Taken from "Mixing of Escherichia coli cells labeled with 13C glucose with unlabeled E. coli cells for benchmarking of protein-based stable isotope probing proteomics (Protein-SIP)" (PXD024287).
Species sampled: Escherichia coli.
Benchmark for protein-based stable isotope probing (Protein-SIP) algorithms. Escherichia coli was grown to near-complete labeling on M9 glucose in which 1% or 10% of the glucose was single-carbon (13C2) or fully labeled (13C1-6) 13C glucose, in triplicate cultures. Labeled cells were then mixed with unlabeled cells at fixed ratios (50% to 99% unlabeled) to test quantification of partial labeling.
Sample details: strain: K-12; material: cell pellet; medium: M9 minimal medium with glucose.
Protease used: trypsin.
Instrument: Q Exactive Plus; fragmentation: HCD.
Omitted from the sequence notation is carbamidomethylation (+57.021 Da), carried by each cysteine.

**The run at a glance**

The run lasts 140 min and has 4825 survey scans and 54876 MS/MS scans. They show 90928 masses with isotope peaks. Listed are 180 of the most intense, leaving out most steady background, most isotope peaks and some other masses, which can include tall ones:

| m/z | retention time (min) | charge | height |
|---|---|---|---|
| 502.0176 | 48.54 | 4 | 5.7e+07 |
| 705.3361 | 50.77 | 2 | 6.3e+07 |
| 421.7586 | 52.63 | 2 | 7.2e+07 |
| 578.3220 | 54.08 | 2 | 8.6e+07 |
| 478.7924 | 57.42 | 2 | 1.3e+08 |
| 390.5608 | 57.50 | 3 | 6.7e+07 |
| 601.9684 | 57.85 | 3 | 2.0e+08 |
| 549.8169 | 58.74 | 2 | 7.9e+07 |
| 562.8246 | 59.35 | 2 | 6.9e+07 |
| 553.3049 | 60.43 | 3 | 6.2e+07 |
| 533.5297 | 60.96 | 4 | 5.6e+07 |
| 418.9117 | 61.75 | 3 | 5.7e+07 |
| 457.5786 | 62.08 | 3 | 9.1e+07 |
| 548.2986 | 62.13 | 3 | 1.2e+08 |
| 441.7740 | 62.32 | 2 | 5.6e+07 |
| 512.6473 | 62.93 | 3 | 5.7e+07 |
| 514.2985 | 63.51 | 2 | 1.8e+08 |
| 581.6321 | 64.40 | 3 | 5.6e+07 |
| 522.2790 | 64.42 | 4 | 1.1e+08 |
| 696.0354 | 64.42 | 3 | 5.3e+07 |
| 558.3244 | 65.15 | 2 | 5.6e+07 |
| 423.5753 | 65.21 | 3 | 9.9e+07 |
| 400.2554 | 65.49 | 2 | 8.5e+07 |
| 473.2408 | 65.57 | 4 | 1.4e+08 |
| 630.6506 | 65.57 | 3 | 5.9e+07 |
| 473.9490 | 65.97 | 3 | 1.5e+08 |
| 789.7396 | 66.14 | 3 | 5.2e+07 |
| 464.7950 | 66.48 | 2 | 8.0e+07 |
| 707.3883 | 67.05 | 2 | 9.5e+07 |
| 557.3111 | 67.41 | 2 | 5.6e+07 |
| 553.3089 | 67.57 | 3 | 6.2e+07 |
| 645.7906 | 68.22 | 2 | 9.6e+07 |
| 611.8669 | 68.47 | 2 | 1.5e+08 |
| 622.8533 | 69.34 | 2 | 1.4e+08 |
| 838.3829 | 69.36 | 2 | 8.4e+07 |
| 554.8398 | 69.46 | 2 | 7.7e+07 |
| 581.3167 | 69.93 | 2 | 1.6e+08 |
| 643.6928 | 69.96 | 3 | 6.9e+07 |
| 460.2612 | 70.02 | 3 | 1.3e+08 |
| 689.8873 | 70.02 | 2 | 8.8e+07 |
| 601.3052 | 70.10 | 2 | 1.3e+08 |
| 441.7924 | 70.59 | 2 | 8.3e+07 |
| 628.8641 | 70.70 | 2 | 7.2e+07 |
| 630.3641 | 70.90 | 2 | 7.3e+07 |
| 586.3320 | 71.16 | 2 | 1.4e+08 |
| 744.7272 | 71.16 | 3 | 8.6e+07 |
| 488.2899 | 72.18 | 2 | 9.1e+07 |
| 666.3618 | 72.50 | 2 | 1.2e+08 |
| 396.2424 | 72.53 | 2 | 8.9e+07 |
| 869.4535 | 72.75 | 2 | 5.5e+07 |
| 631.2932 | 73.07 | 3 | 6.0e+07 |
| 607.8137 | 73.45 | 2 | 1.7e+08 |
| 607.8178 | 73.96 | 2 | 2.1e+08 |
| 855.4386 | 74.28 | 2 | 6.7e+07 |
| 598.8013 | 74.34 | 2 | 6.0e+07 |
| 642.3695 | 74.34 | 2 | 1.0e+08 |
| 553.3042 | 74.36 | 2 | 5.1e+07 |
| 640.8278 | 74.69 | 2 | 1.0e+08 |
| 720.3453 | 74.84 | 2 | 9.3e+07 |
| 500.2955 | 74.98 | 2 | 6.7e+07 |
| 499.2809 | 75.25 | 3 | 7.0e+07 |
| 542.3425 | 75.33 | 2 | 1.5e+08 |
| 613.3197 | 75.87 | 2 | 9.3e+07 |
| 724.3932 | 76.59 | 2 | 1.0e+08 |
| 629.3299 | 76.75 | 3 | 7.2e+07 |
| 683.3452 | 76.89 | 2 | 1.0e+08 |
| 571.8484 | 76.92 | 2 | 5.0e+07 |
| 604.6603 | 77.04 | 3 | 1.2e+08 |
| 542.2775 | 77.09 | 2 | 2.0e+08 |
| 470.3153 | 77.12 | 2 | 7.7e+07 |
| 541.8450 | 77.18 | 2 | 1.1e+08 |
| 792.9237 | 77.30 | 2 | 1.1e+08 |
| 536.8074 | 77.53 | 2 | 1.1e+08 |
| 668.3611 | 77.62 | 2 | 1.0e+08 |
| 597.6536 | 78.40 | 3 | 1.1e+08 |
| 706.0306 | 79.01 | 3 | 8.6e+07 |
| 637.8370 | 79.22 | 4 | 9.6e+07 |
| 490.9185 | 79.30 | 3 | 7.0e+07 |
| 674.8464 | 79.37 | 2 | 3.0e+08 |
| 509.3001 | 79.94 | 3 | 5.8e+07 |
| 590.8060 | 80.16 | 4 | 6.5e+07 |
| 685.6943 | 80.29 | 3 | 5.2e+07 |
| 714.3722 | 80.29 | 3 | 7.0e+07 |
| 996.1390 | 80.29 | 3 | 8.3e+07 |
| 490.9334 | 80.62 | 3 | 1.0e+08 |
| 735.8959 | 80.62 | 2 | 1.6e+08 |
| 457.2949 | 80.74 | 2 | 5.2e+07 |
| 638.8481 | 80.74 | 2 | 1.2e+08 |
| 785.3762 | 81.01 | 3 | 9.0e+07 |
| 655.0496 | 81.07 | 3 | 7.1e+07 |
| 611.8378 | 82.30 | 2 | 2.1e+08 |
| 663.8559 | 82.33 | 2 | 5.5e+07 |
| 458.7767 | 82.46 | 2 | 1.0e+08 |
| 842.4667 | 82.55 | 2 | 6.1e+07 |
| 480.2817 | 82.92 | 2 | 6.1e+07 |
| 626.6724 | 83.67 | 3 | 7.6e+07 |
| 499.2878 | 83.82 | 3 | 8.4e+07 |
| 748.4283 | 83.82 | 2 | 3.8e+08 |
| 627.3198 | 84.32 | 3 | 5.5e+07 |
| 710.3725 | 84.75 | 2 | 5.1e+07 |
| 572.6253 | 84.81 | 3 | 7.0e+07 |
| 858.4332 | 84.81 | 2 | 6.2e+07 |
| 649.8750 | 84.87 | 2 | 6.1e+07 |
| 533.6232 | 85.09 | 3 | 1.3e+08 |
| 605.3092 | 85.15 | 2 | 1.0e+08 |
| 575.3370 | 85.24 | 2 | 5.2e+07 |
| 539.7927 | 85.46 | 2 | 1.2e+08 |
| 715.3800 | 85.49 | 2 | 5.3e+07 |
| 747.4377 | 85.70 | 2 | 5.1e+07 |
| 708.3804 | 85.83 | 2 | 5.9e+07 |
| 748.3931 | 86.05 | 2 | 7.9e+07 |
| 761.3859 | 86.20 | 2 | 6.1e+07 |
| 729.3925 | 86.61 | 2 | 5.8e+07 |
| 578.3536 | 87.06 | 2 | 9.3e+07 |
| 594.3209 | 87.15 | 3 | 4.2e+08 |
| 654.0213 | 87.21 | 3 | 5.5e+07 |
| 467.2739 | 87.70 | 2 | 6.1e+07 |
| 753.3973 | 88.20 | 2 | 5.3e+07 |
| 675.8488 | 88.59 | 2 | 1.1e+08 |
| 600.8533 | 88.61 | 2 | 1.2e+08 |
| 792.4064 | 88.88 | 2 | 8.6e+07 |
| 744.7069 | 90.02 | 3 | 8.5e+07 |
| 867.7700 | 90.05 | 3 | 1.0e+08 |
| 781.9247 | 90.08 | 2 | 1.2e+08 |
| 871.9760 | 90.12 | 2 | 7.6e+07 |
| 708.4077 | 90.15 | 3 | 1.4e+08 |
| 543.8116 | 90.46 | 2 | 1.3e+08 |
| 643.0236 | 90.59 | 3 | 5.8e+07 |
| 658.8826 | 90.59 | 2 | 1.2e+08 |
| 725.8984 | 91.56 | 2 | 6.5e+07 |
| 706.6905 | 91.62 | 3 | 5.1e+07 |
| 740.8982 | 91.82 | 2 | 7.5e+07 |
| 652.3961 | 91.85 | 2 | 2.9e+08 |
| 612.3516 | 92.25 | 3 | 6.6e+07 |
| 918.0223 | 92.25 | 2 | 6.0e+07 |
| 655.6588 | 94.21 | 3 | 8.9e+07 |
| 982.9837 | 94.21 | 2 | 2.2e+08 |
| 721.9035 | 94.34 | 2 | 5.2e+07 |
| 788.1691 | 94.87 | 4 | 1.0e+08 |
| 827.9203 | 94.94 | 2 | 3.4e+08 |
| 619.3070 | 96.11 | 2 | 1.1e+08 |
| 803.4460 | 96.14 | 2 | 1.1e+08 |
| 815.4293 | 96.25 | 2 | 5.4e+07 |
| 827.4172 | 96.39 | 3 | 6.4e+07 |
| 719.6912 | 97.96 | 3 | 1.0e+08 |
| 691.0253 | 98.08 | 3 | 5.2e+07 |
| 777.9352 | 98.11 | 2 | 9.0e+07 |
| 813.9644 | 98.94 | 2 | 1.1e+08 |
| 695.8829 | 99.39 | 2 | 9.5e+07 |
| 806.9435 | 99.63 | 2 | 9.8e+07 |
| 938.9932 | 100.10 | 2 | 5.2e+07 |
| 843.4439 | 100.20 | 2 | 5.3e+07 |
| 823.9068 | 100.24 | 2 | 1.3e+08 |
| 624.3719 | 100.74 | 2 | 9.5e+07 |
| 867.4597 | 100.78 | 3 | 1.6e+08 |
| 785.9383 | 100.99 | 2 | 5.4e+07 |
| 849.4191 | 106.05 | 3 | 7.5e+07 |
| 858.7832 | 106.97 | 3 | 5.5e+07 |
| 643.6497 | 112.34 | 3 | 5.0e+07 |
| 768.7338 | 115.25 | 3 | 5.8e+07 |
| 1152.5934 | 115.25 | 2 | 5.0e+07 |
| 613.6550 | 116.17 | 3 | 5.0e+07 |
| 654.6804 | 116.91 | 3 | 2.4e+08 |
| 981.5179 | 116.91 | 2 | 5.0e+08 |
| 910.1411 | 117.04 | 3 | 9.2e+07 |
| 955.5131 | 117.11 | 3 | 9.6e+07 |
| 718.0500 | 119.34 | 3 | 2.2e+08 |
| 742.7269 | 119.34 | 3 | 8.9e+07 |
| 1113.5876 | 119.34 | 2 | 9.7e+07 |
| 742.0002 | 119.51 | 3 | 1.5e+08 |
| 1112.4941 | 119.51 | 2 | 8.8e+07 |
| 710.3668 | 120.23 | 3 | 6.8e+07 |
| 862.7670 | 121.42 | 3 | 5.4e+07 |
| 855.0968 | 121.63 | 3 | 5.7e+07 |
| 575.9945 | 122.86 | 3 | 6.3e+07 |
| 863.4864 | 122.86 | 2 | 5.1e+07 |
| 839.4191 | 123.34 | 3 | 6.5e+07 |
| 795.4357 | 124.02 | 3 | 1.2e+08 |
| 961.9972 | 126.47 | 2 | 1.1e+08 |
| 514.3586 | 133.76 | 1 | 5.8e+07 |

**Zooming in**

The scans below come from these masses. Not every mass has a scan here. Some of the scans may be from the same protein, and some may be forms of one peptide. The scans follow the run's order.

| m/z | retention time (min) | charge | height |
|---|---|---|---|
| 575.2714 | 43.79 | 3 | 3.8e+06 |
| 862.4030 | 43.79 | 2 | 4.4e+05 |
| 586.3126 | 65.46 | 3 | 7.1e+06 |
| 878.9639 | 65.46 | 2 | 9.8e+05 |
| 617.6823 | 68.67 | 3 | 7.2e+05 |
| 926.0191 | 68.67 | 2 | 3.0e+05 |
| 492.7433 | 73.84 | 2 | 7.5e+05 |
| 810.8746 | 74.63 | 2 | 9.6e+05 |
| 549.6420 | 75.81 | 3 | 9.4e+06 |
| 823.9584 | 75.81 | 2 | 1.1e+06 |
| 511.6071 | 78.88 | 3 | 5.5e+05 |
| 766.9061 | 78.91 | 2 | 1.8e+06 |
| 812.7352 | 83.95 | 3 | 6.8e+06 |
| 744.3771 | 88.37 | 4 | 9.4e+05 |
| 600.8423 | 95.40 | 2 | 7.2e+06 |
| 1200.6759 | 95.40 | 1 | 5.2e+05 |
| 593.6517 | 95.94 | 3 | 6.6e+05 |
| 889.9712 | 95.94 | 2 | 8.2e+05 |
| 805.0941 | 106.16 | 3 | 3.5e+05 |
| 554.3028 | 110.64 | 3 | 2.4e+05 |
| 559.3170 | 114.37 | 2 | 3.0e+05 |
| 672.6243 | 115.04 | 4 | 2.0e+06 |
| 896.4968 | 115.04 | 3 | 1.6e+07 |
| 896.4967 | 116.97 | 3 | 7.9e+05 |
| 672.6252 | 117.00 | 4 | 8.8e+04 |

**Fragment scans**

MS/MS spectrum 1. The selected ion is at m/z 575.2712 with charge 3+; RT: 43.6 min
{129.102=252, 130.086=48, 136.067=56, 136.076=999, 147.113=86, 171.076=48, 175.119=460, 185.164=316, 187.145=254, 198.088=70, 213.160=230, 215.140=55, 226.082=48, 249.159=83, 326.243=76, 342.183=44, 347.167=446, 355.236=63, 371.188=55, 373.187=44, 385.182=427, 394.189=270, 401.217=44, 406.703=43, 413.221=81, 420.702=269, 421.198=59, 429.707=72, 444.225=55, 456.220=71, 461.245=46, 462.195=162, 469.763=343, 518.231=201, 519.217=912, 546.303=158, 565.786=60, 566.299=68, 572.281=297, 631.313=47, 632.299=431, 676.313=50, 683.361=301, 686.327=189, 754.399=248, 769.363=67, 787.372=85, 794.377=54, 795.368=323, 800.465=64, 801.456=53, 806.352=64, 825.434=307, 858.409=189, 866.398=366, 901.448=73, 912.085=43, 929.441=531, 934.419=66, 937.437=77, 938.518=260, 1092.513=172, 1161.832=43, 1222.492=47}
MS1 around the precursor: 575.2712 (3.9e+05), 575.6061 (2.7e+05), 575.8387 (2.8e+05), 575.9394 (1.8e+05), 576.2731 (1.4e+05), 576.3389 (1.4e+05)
Explained peaks:
  175.12 y1 +R
  787.37 y6
  394.19 y6^2
  858.41 y7 +A
  429.71 y7^2
  929.44 y8 +A
  866.40 b7
  937.44 b8 +A
  421.20 y7-17^2
Interpretation: QFQPM(+15.99)FAAGMHRMR (fairly high, 90%)
From: Sensor histidine kinase ZraS (zraS, Q8X614)

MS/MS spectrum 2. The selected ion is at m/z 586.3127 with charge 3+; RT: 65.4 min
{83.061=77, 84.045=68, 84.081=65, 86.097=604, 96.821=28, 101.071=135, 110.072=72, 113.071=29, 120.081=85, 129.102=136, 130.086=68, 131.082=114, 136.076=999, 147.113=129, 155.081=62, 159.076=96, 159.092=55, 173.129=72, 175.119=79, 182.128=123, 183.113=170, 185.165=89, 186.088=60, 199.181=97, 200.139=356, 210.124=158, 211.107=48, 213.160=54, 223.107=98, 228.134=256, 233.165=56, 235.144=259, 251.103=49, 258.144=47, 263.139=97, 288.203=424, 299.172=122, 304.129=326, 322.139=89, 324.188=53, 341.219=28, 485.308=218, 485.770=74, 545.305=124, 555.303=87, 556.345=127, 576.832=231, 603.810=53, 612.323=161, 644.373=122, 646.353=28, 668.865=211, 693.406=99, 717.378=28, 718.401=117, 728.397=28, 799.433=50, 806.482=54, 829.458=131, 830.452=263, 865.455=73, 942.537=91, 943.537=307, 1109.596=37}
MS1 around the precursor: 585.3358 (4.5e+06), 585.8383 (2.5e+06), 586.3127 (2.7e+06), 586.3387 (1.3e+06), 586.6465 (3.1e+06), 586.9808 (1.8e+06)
Explained peaks:
  147.11 y1 +K
  485.31 y4 +PLQ
  556.35 y5 +A
  693.41 y6 +H
  806.48 y7 +L
  1109.60 y10 +SSE
  555.30 y10^2
  612.32 y11^2 +N
  668.87 y12^2 +L
  718.40 y13^2 +V
  159.08 b2 +AS
  322.14 b3 +Y
  129.10 y1-18
  130.09 y1-17
  258.14 y2-17
  603.81 y11-17^2
  304.13 b3-18
  131.08 a2
  185.17 internal VL-28
  213.16 internal VL
  223.11 internal SY-28
  235.14 internal YV-28
  251.10 internal SY
  263.14 internal YV
  84.05 immonium E-18
  84.08 immonium K-17
  86.10 immonium L/I
  101.07 immonium Q
  110.07 immonium H
  136.08 immonium Y
Interpretation: ASYVLNSSELHAPLQK (high, 99%)
From: D-alanyl-D-alanine carboxypeptidase DacA (dacA, P0AEB4)
Apparently also in the isolation window: QVIGQVAADLR/2 at m/z 585.33, with y1 175.12, b2 228.13, y2 288.20, b3 341.22, y5 545.31, y6 644.37, y8 829.46, y9 942.54

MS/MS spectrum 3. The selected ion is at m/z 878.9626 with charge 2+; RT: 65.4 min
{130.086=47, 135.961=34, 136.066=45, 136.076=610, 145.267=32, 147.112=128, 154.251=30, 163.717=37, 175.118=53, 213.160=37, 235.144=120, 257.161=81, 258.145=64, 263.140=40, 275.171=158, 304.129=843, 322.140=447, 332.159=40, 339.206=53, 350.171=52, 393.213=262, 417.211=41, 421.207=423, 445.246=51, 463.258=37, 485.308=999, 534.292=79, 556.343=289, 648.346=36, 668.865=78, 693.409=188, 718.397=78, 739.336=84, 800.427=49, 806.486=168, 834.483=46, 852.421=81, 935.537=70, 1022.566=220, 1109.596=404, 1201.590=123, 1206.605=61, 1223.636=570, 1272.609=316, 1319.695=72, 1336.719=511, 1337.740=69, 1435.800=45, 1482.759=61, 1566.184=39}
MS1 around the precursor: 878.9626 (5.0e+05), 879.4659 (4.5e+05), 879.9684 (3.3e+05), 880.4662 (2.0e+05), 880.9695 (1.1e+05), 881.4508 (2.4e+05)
Same neutral mass as scan 2, at another charge and at about the same time. Shared peaks include scan 2's y1, y4, y5, y6, y7, y10, y12^2 and y13^2.
Explained peaks:
  147.11 y1 +K
  275.17 y2 +Q
  485.31 y4 +PL
  556.34 y5 +A
  693.41 y6 +H
  806.49 y7 +L
  935.54 y8 +E
  1022.57 y9 +S
  1109.60 y10 +S
  1223.64 y11 +N
  1336.72 y12 +L
  668.87 y12^2
  1435.80 y13 +V
  718.40 y13^2
  322.14 b3 +ASY
  421.21 b4 +V
  534.29 b5 +L
  648.35 b6 +N
  1201.59 b11
  1272.61 b12 +A
  1482.76 b14 +PL
  130.09 y1-17
  257.16 y2-18
  258.15 y2-17
  1206.61 y11-17
  1319.70 y12-17
  304.13 b3-18
  393.21 a4
  213.16 internal VL
  235.14 internal YV-28
  263.14 internal YV
  332.16 internal SYV-18
  350.17 internal SYV
  463.26 internal SYVL
  136.08 immonium Y
Interpretation: ASYVLNSSELHAPLQK (high, 99%)
From: D-alanyl-D-alanine carboxypeptidase DacA (dacA, P0AEB4)

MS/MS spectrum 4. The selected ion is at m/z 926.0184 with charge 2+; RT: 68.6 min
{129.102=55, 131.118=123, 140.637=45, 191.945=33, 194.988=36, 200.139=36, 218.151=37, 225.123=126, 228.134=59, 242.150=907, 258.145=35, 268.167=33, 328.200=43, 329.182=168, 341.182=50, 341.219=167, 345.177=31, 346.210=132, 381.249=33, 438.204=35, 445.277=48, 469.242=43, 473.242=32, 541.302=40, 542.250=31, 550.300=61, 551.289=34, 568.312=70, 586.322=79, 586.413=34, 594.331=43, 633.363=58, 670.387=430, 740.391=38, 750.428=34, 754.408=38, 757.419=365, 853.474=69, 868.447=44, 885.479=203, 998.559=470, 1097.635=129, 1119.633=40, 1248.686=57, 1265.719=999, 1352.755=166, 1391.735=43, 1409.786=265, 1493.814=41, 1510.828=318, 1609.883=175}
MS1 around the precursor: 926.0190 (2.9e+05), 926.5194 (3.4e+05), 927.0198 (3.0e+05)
Explained peaks:
  218.15 y2 +AK
  346.21 y3 +Q
  445.28 y4 +V
  670.39 y6 +PQ
  757.42 y7 +S
  885.48 y8 +Q
  998.56 y9 +L
  1097.64 y10 +V
  1265.72 y12 +PA
  633.36 y12^2
  1352.76 y13 +S
  1409.79 y14 +G
  1510.83 y15 +T
  1609.88 y16 +V
  242.15 b2 +IQ
  341.22 b3 +V
  586.32 b6 +TGS
  754.41 b8 +PA
  853.47 b9 +V
  129.10 y1-18
  200.14 y2-18
  328.20 y3-18
  329.18 y3-17
  740.39 y7-17
  868.45 y8-17
  1248.69 y12-17
  1493.81 y15-17
  225.12 b2-17
  568.31 b6-18
  228.13 internal QV
  258.15 internal VTG
  268.17 internal PAV
  345.18 internal VTGS
  381.25 internal PAVL
Interpretation: IQVTGSPAVLQSPQVQAK (high, 99%)
From: High frequency lysogenization protein HflD (hflD, Q8X736)

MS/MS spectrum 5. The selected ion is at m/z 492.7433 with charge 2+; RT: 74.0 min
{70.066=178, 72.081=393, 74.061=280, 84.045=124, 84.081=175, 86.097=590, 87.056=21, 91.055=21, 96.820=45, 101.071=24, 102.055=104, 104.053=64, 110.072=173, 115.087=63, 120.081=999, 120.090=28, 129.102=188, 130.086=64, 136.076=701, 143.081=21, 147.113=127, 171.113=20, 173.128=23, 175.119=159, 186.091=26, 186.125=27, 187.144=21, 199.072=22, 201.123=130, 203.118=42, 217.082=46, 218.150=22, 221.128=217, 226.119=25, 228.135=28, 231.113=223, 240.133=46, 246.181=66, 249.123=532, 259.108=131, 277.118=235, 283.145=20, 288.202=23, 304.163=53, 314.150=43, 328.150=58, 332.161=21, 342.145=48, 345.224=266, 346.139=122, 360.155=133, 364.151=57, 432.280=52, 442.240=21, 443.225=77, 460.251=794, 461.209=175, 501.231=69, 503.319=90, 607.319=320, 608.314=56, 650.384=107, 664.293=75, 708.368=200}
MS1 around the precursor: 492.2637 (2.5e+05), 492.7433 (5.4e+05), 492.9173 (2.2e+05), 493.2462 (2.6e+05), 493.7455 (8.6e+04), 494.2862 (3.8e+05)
Explained peaks:
  175.12 y1 +R
  288.20 y2 +I
  345.22 y3 +G
  460.25 y4 +N(+0.98)
  607.32 y5 +F
  304.16 y5^2
  708.37 y6 +T
  277.12 b2 +EF
  442.24 y4-18
  443.23 y4-17
  259.11 b2-18
  360.16 b3-18
  102.06 a1
  249.12 a2
  171.11 internal GI
  346.14 internal TFN(+0.98)-18
  364.15 internal TFN(+0.98)
  74.06 immonium T
  84.05 immonium E-18
  86.10 immonium L/I
  120.08 immonium F
Interpretation: EFTFN(+0.98)GIR (high, 99%)
From: D-alanyl-D-alanine carboxypeptidase DacA (dacA, P0AEB4)

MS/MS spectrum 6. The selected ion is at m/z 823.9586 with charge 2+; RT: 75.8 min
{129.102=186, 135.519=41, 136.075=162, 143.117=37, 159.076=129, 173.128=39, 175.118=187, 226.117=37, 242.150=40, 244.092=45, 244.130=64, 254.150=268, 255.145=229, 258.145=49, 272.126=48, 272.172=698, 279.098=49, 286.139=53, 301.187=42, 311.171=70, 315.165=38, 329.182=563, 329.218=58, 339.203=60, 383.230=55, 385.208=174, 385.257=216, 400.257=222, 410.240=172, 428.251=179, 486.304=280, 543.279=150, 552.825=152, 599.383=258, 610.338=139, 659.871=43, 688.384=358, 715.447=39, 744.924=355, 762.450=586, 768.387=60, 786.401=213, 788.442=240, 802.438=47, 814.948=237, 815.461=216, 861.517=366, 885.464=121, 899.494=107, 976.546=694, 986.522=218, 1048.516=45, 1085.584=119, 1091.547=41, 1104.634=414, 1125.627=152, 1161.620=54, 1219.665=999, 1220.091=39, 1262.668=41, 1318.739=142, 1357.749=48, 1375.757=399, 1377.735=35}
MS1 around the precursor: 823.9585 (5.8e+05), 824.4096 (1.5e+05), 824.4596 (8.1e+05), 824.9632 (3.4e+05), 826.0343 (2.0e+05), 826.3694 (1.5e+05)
Explained peaks:
  175.12 y1 +R
  272.17 y2 +P
  385.26 y3 +I
  486.30 y4 +T
  599.38 y5 +L
  762.45 y6 +Y
  861.52 y7 +V
  976.55 y8 +D
  1104.63 y9 +K
  552.83 y9^2
  1219.67 y10 +D
  610.34 y10^2
  1318.74 y11 +V
  659.87 y11^2
  744.92 y13^2 +LG
  788.44 y14^2 +S
  159.08 b2 +AS
  329.18 b4 +LG
  428.25 b5 +V
  543.28 b6 +D
  786.40 b8 +KD
  885.46 b9 +V
  1048.52 b10 +Y
  1161.62 b11 +L
  1262.67 b12 +T
  1375.76 b13 +I
  688.38 b13^2
  255.15 y2-17
  254.15 b3-18
  311.17 b4-18
  410.24 b5-18
  768.39 b8-18
  1357.75 b13-18
  301.19 a4
  400.26 a5
  814.95 p-18^2
  244.13 internal DK
  258.15 internal SLG
  272.13 internal GVD
  385.21 internal LGVD
  136.08 immonium Y
Interpretation: ASLGVDKDVYLTIPR (high, 99%)
From: D-alanyl-D-alanine carboxypeptidase DacA (dacA, P0AEB4)

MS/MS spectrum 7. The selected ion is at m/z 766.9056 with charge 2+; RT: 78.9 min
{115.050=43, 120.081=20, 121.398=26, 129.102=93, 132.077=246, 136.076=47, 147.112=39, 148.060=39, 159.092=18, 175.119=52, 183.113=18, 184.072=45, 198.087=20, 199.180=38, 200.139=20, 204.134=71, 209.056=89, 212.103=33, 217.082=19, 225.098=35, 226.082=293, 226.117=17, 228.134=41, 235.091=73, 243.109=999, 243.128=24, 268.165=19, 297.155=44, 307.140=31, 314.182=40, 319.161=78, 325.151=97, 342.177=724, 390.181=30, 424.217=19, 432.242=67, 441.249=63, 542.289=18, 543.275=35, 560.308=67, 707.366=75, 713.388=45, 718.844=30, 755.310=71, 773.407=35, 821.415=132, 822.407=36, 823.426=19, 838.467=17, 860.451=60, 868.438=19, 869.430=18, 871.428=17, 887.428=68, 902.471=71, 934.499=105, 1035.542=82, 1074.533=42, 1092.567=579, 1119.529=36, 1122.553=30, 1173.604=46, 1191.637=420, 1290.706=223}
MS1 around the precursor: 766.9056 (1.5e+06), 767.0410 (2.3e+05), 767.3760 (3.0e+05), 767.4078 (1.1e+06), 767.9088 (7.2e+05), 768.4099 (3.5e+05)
Explained peaks:
  147.11 y1 +K
  204.13 y2 +G
  319.16 y3 +D
  432.24 y4 +L
  560.31 y5 +Q
  707.37 y6 +F
  821.42 y7 +N
  934.50 y8 +I
  1035.54 y9 +T
  1092.57 y10 +G
  1191.64 y11 +V
  1290.71 y12 +V
  243.11 b2 +NQ
  342.18 b3 +V
  441.25 b4 +V
  129.10 y1-18
  542.29 y5-18
  543.28 y5-17
  225.10 b2-18
  226.08 b2-17
  325.15 b3-17
  424.22 b4-17
  314.18 a3
  200.14 internal QV-28
  228.13 internal QV
  120.08 immonium F
Interpretation: NQVVGTINFQLDGK (high, 99%)
From: D-alanyl-D-alanine carboxypeptidase DacA (dacA, P0AEB4)

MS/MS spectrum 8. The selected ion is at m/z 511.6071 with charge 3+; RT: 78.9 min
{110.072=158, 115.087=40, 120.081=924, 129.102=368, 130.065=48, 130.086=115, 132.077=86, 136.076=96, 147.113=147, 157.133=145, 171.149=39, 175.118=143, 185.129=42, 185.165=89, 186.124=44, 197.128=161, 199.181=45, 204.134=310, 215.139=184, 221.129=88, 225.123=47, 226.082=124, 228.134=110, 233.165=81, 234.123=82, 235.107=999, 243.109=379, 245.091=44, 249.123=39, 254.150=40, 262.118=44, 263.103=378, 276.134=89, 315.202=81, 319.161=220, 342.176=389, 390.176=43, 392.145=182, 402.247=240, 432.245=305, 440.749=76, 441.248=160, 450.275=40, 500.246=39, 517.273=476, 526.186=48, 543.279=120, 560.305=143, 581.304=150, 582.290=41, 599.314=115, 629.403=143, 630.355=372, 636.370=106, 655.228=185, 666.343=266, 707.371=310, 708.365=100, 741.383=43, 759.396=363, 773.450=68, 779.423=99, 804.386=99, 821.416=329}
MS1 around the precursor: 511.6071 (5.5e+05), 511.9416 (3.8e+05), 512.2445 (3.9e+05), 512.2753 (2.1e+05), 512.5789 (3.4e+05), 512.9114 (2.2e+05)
The same neutral mass as scan 7, in a different charge state and at about the same time. Shared peaks include that scan's b4, y1, y2, y3, y4, y5, y6 and y7.
Explained peaks:
  147.11 y1 +K
  204.13 y2 +G
  319.16 y3 +D
  432.25 y4 +L
  560.31 y5 +Q
  707.37 y6 +F
  821.42 y7 +N
  243.11 b2 +NQ
  342.18 b3 +V
  441.25 b4 +V
  599.31 b6 +GT
  129.10 y1-18
  130.09 y1-17
  186.12 y2-18
  543.28 y5-17
  804.39 y7-17
  226.08 b2-17
  581.30 b6-18
  582.29 b6-17
  390.18 internal NFQ
  120.08 immonium F
Interpretation: NQVVGTINFQLDGK (high, 99%)
From: D-alanyl-D-alanine carboxypeptidase DacA (dacA, P0AEB4)

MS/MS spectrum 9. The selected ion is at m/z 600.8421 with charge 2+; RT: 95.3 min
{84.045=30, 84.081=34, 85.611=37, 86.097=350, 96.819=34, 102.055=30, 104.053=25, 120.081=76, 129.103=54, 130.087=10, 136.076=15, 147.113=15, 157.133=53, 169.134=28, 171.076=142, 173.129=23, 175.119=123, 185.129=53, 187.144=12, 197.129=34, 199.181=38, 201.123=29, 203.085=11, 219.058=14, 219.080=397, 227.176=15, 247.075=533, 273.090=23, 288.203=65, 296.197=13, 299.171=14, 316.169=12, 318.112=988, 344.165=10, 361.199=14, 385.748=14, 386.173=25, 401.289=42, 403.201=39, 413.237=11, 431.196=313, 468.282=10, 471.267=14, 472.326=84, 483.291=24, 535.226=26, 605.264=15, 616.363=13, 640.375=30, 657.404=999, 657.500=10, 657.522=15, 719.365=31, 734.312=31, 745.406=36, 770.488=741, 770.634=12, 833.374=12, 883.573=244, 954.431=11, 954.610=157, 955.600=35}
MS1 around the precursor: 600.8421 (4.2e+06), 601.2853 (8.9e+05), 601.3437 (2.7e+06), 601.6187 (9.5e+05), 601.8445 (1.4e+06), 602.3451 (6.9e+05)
Explained peaks:
  175.12 y1 +R
  288.20 y2 +I
  401.29 y3 +L
  472.33 y4 +A
  657.40 y6 +GQ
  770.49 y7 +I
  385.75 y7^2
  883.57 y8 +L
  954.61 y9 +A
  247.08 b2 +DM
  318.11 b3 +A
  431.20 b4 +L
  640.38 y6-17
  219.08 a2
  403.20 a4
  157.13 internal AL-28
  185.13 internal AL
  199.18 internal LI-28
  203.09 internal MA
  227.18 internal LI
  299.17 internal IGQ
  316.17 internal MAL
  84.05 immonium Q-17
  86.10 immonium L/I
  104.05 immonium M
Interpretation: DMALIGQALIR (high, 99%)
From: D-alanyl-D-alanine carboxypeptidase DacA (dacA, P0AEB4)

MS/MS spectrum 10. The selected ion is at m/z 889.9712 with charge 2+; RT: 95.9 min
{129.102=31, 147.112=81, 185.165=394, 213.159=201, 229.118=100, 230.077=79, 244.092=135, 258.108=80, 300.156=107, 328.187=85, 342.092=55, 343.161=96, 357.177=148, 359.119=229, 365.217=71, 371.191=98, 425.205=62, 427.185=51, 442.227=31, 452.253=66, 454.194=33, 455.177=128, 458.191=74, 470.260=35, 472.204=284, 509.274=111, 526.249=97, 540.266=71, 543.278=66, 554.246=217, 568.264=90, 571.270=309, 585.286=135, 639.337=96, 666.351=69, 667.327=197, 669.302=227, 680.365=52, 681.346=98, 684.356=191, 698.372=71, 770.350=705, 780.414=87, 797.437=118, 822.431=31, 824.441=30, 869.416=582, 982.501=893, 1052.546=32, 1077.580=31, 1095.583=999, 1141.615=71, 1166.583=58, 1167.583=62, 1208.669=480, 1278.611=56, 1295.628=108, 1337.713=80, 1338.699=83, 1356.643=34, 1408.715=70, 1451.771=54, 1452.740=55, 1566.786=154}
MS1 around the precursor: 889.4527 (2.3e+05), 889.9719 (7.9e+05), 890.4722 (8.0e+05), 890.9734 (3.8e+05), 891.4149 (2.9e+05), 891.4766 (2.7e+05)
Explained peaks:
  147.11 y1 +K
  365.22 y3 +AF
  452.25 y4 +S
  509.27 y5 +G
  669.30 y6 +C
  770.35 y7 +T
  869.42 y8 +V
  982.50 y9 +L
  1095.58 y10 +I
  1208.67 y11 +I
  1337.71 y12 +E
  1451.77 y13 +N
  1566.79 y14 +N(+0.98)
  213.16 b2 +VL
  328.19 b3 +N(+0.98)
  442.23 b4 +N
  571.27 b5 +E
  684.36 b6 +I
  797.44 b7 +I
  129.10 y1-18
  1077.58 y10-18
  425.21 b4-17
  554.25 b5-17
  666.35 b6-18
  667.33 b6-17
  780.41 b7-17
  185.17 a2
  543.28 a5
  229.12 internal LN(+0.98)
  230.08 internal N(+0.98)N
  244.09 internal NE
  343.16 internal LN(+0.98)N
  357.18 internal NEI
  359.12 internal N(+0.98)NE
  470.26 internal NEII
  472.20 internal LN(+0.98)NE
Interpretation: VLN(+0.98)NEIILVTCGSAFK (fairly high, 95%)
From: Elongation factor G (fusA, P0A6N0)

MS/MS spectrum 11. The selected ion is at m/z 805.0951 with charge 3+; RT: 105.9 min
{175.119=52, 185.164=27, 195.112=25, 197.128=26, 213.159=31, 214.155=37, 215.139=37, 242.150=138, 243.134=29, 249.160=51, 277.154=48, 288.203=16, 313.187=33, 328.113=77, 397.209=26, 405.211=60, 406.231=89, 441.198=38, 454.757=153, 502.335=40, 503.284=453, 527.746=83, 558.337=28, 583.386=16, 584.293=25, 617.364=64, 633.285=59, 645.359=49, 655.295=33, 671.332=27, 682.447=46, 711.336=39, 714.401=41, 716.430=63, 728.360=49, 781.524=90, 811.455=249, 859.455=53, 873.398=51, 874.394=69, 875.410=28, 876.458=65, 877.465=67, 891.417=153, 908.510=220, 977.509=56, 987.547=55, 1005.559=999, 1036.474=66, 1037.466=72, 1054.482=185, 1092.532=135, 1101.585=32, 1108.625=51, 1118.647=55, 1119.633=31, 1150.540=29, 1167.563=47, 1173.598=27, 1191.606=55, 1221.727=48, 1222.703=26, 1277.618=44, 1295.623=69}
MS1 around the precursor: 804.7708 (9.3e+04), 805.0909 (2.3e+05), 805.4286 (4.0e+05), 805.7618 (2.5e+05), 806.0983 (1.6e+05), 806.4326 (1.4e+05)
Explained peaks:
  714.40 y6
  811.46 y7 +P
  406.23 y7^2
  908.51 y8 +P
  454.76 y8^2
  1005.56 y9 +P
  503.28 y9^2
  1118.65 y10 +L
  313.19 b3 +QAL
  671.33 b6 +TEQ
  728.36 b7 +G
  891.42 b8 +Y
  1054.48 b9 +Y
  1167.56 b10 +L
  1295.62 b11 +Q
  987.55 y9-18
  397.21 b4-17
  711.34 b7-17
  874.39 b8-17
  1036.47 b9-18
  1037.47 b9-17
  1150.54 b10-17
  1277.62 b11-18
  195.11 internal PP
  197.13 internal LT-18
  214.16 internal LQ-28
  215.14 internal LT
  242.15 internal LQ
  249.16 internal YL-28
  277.15 internal YL
  405.21 internal YLQ
  633.29 internal PPPPED
Interpretation: QALTEQGYYLQLPPPPEDLLK (high, 98%)
From: Protein YcgL (ycgL, P0AB45)
Apparently also in the isolation window: VKIEIVVPDDIVDTCVDTIIR/3 at m/z 804.77, with y1 175.12, y2 288.20, y4 502.34, y5 617.36, b6 682.45, y6 716.43, y7 876.46, y8 977.51, y9 1092.53, b10 1108.63, y10 1191.61

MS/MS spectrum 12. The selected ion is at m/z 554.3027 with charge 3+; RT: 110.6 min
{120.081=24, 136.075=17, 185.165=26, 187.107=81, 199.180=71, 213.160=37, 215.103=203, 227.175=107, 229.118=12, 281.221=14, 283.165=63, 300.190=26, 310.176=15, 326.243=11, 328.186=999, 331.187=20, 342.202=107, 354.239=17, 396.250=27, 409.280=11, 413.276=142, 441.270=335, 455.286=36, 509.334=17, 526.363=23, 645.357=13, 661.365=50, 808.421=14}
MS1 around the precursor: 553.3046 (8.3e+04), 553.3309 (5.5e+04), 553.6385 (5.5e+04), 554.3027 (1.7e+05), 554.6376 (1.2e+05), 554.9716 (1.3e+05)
Explained peaks:
  661.37 y5
  331.19 y5^2
  120.08 immonium F
Interpretation: DTSLAATIQVPELFR (low, 60%)
From: L-cystine transport system permease protein TcyL (tcyL, P0AFT2), if the peptide is right

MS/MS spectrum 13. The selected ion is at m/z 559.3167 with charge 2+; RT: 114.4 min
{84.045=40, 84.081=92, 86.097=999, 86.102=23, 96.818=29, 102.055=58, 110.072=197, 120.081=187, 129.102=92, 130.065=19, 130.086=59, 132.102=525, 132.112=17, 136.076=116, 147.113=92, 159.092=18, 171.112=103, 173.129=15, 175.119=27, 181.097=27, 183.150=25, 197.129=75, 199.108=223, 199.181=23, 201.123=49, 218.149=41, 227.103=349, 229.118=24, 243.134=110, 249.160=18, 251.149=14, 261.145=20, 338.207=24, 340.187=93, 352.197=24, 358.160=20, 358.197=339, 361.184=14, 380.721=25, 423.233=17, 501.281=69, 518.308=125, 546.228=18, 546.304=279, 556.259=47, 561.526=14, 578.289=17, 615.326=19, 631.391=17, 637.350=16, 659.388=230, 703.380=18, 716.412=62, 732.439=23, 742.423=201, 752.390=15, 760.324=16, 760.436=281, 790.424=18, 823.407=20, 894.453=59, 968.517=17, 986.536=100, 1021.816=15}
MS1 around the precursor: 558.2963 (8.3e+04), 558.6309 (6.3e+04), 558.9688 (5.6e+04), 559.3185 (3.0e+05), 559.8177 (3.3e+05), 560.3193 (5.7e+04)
Explained peaks:
  132.10 y1 +L
  261.15 y2 +E
  358.20 y3 +P
  338.21 b3 +(-17.03)-QIL
  546.30 b5 +AH
  659.39 b6 +L
  760.44 b7 +T
  380.72 b7^2
  986.54 b9 +PE
  243.13 y2-18
  340.19 y3-18
  742.42 b7-18
  968.52 b9-18
  84.05 a1
  197.13 a2
  518.31 a5
  631.39 a6
  732.44 a7
  171.11 internal TP-28
  181.10 internal TP-18
  199.11 internal TP
  227.10 internal PE
  251.15 internal HL
  352.20 internal HLT
  423.23 internal AHLT
  86.10 immonium L/I
  102.06 immonium E
  110.07 immonium H
Interpretation: (-17.03)-QILAHLTPEL (high, 99%)
From: High frequency lysogenization protein HflD (hflD, Q8X736)

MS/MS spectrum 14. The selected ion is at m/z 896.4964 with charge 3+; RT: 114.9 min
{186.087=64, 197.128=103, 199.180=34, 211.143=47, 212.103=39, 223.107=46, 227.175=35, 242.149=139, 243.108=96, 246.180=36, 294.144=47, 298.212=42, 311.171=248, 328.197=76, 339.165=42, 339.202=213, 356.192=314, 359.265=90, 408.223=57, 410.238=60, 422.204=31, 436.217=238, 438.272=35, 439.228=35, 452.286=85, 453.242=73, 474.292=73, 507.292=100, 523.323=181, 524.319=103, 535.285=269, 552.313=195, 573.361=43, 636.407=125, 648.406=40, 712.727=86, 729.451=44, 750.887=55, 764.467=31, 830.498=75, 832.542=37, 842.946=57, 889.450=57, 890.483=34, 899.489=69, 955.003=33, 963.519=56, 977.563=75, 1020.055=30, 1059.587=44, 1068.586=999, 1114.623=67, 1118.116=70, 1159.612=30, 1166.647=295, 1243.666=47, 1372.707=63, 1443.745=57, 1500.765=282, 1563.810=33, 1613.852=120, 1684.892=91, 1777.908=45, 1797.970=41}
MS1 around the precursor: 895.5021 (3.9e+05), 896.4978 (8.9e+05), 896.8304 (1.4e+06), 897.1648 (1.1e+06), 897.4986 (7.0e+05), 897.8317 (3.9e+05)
Explained peaks:
  246.18 y2 +VK
  359.27 y3 +L
  474.29 y4 +D
  573.36 y5 +V
  729.45 y7 +GV
  830.50 y8 +T
  977.56 y9 +F
  1114.62 y10 +H
  1243.67 y11 +E
  1372.71 y12 +E
  1443.75 y13 +A
  1500.77 y14 +G
  750.89 y14^2
  1613.85 y15 +I
  1684.89 y16 +A
  842.95 y16^2
  1797.97 y17 +L
  899.49 y17^2
  963.52 y18^2 +Q
  1020.06 y19^2 +L
  1068.59 y20^2 +P
  1118.12 y21^2 +V
  1166.65 y22^2 +P
  242.15 b3 +LGA
  356.19 b4 +N
  453.24 b5 +P
  552.31 b6 +V
  955.00 y18-17^2
  1059.59 y20-18^2
  339.17 b4-17
  436.22 b5-17
  535.29 b6-17
  328.20 a4
  524.32 a6
  186.09 internal AN
  197.13 internal PV
  211.14 internal PL
  212.10 internal NP
  243.11 internal GAN
  298.21 internal LAI
  311.17 internal NPV
  339.20 internal PLQ
  408.22 internal NPVP
  438.27 internal VPLQ
  452.29 internal PLQL
  523.32 internal PLQLA
  636.41 internal PLQLAI
  648.41 internal PVPLQL
Interpretation: LGANPVPLQLAIGAEEHFTGVVDLVK (high, 99%)
From: Elongation factor G (fusA, P0A6N0)

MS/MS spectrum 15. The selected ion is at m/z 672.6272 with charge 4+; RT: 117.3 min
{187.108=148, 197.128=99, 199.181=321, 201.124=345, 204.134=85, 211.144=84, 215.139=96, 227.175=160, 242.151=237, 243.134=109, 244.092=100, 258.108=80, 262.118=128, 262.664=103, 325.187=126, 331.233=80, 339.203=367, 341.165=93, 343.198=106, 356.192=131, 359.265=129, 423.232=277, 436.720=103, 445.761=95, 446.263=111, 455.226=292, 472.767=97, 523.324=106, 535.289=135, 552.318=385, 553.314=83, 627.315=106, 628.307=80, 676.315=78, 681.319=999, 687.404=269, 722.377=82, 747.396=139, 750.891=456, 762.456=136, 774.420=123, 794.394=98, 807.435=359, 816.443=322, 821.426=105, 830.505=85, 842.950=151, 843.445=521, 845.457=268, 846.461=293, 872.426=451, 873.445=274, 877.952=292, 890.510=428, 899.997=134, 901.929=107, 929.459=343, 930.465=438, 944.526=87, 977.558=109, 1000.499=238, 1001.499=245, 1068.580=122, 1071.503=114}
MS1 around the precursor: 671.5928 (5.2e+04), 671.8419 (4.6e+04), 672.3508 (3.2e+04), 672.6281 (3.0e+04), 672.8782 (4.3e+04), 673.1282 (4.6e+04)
Same neutral mass as scan 14, in a different charge state, but 2 min later. Recurring here: that scan's b4, b6, y3, y8, y9, y14^2, y16^2 and y20^2.
Explained peaks:
  359.27 y3 +LVK
  830.51 y8
  977.56 y9 +F
  722.38 y13^2
  750.89 y14^2 +G
  807.44 y15^2 +I
  842.95 y16^2 +A
  1068.58 y20^2
  242.15 b3 +LGA
  356.19 b4 +N
  552.32 b6 +PV
  762.46 b8 +PL
  890.51 b9 +Q
  535.29 b6-17
  258.11 internal GAE
  339.20 internal PLQ
  523.32 internal PLQLA
Interpretation: LGANPVPLQLAIGAEEHFTGVVDLVK (fairly high, 90%)
From: Elongation factor G (fusA, P0A6N0)

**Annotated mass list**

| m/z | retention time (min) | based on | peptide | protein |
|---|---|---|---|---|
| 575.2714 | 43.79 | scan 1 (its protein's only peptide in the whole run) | QFQPM(+15.99)FAAGMHRMR | zraS (rests on one peptide) |
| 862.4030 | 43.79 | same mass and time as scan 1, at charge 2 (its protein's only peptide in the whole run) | QFQPM(+15.99)FAAGMHRMR | zraS (rests on one peptide) |
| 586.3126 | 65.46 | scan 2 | ASYVLNSSELHAPLQK | dacA |
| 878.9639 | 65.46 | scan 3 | ASYVLNSSELHAPLQK | dacA |
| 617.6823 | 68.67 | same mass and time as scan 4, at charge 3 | IQVTGSPAVLQSPQVQAK | hflD |
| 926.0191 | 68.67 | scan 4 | IQVTGSPAVLQSPQVQAK | hflD |
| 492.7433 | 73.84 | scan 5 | EFTFN(+0.98)GIR | dacA |
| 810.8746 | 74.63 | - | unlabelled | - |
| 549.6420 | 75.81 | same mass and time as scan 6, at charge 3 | ASLGVDKDVYLTIPR | dacA |
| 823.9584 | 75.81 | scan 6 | ASLGVDKDVYLTIPR | dacA |
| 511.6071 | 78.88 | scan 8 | NQVVGTINFQLDGK | dacA |
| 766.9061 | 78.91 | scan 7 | NQVVGTINFQLDGK | dacA |
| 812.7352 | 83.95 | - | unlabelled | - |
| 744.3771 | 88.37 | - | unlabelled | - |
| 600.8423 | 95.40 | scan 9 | DMALIGQALIR | dacA |
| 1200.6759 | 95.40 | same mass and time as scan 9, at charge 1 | DMALIGQALIR | dacA |
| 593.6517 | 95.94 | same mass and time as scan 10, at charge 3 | VLN(+0.98)NEIILVTCGSAFK | fusA |
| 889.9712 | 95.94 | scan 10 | VLN(+0.98)NEIILVTCGSAFK | fusA |
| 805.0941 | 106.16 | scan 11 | QALTEQGYYLQLPPPPEDLLK | ycgL |
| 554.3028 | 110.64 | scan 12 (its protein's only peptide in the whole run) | DTSLAATIQVPELFR (uncertain) | tcyL, if the peptide is right (rests on one peptide) |
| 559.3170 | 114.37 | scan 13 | (-17.03)-QILAHLTPEL | hflD |
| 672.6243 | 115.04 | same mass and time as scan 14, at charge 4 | LGANPVPLQLAIGAEEHFTGVVDLVK | fusA |
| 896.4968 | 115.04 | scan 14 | LGANPVPLQLAIGAEEHFTGVVDLVK | fusA |
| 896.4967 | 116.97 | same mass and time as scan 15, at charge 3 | LGANPVPLQLAIGAEEHFTGVVDLVK | fusA |
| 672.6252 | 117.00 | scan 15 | LGANPVPLQLAIGAEEHFTGVVDLVK | fusA |

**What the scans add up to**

- Scans 2, 3, 5, 6, 7, 8 and 9: 5 peptides of D-alanyl-D-alanine carboxypeptidase DacA (dacA, P0AEB4). These scans cover residues 193-203, 216-223, 317-331 and 339-368 of its 403 residues.
- Scans 4 and 13: 2 peptides of High frequency lysogenization protein HflD (hflD, Q8X736). These scans cover residues 149-166 and 204-213 of its 213 residues.
- Scans 10, 14 and 15: 2 peptides of Elongation factor G (fusA, P0A6N0). These scans cover residues 162-187 and 256-271 of its 704 residues.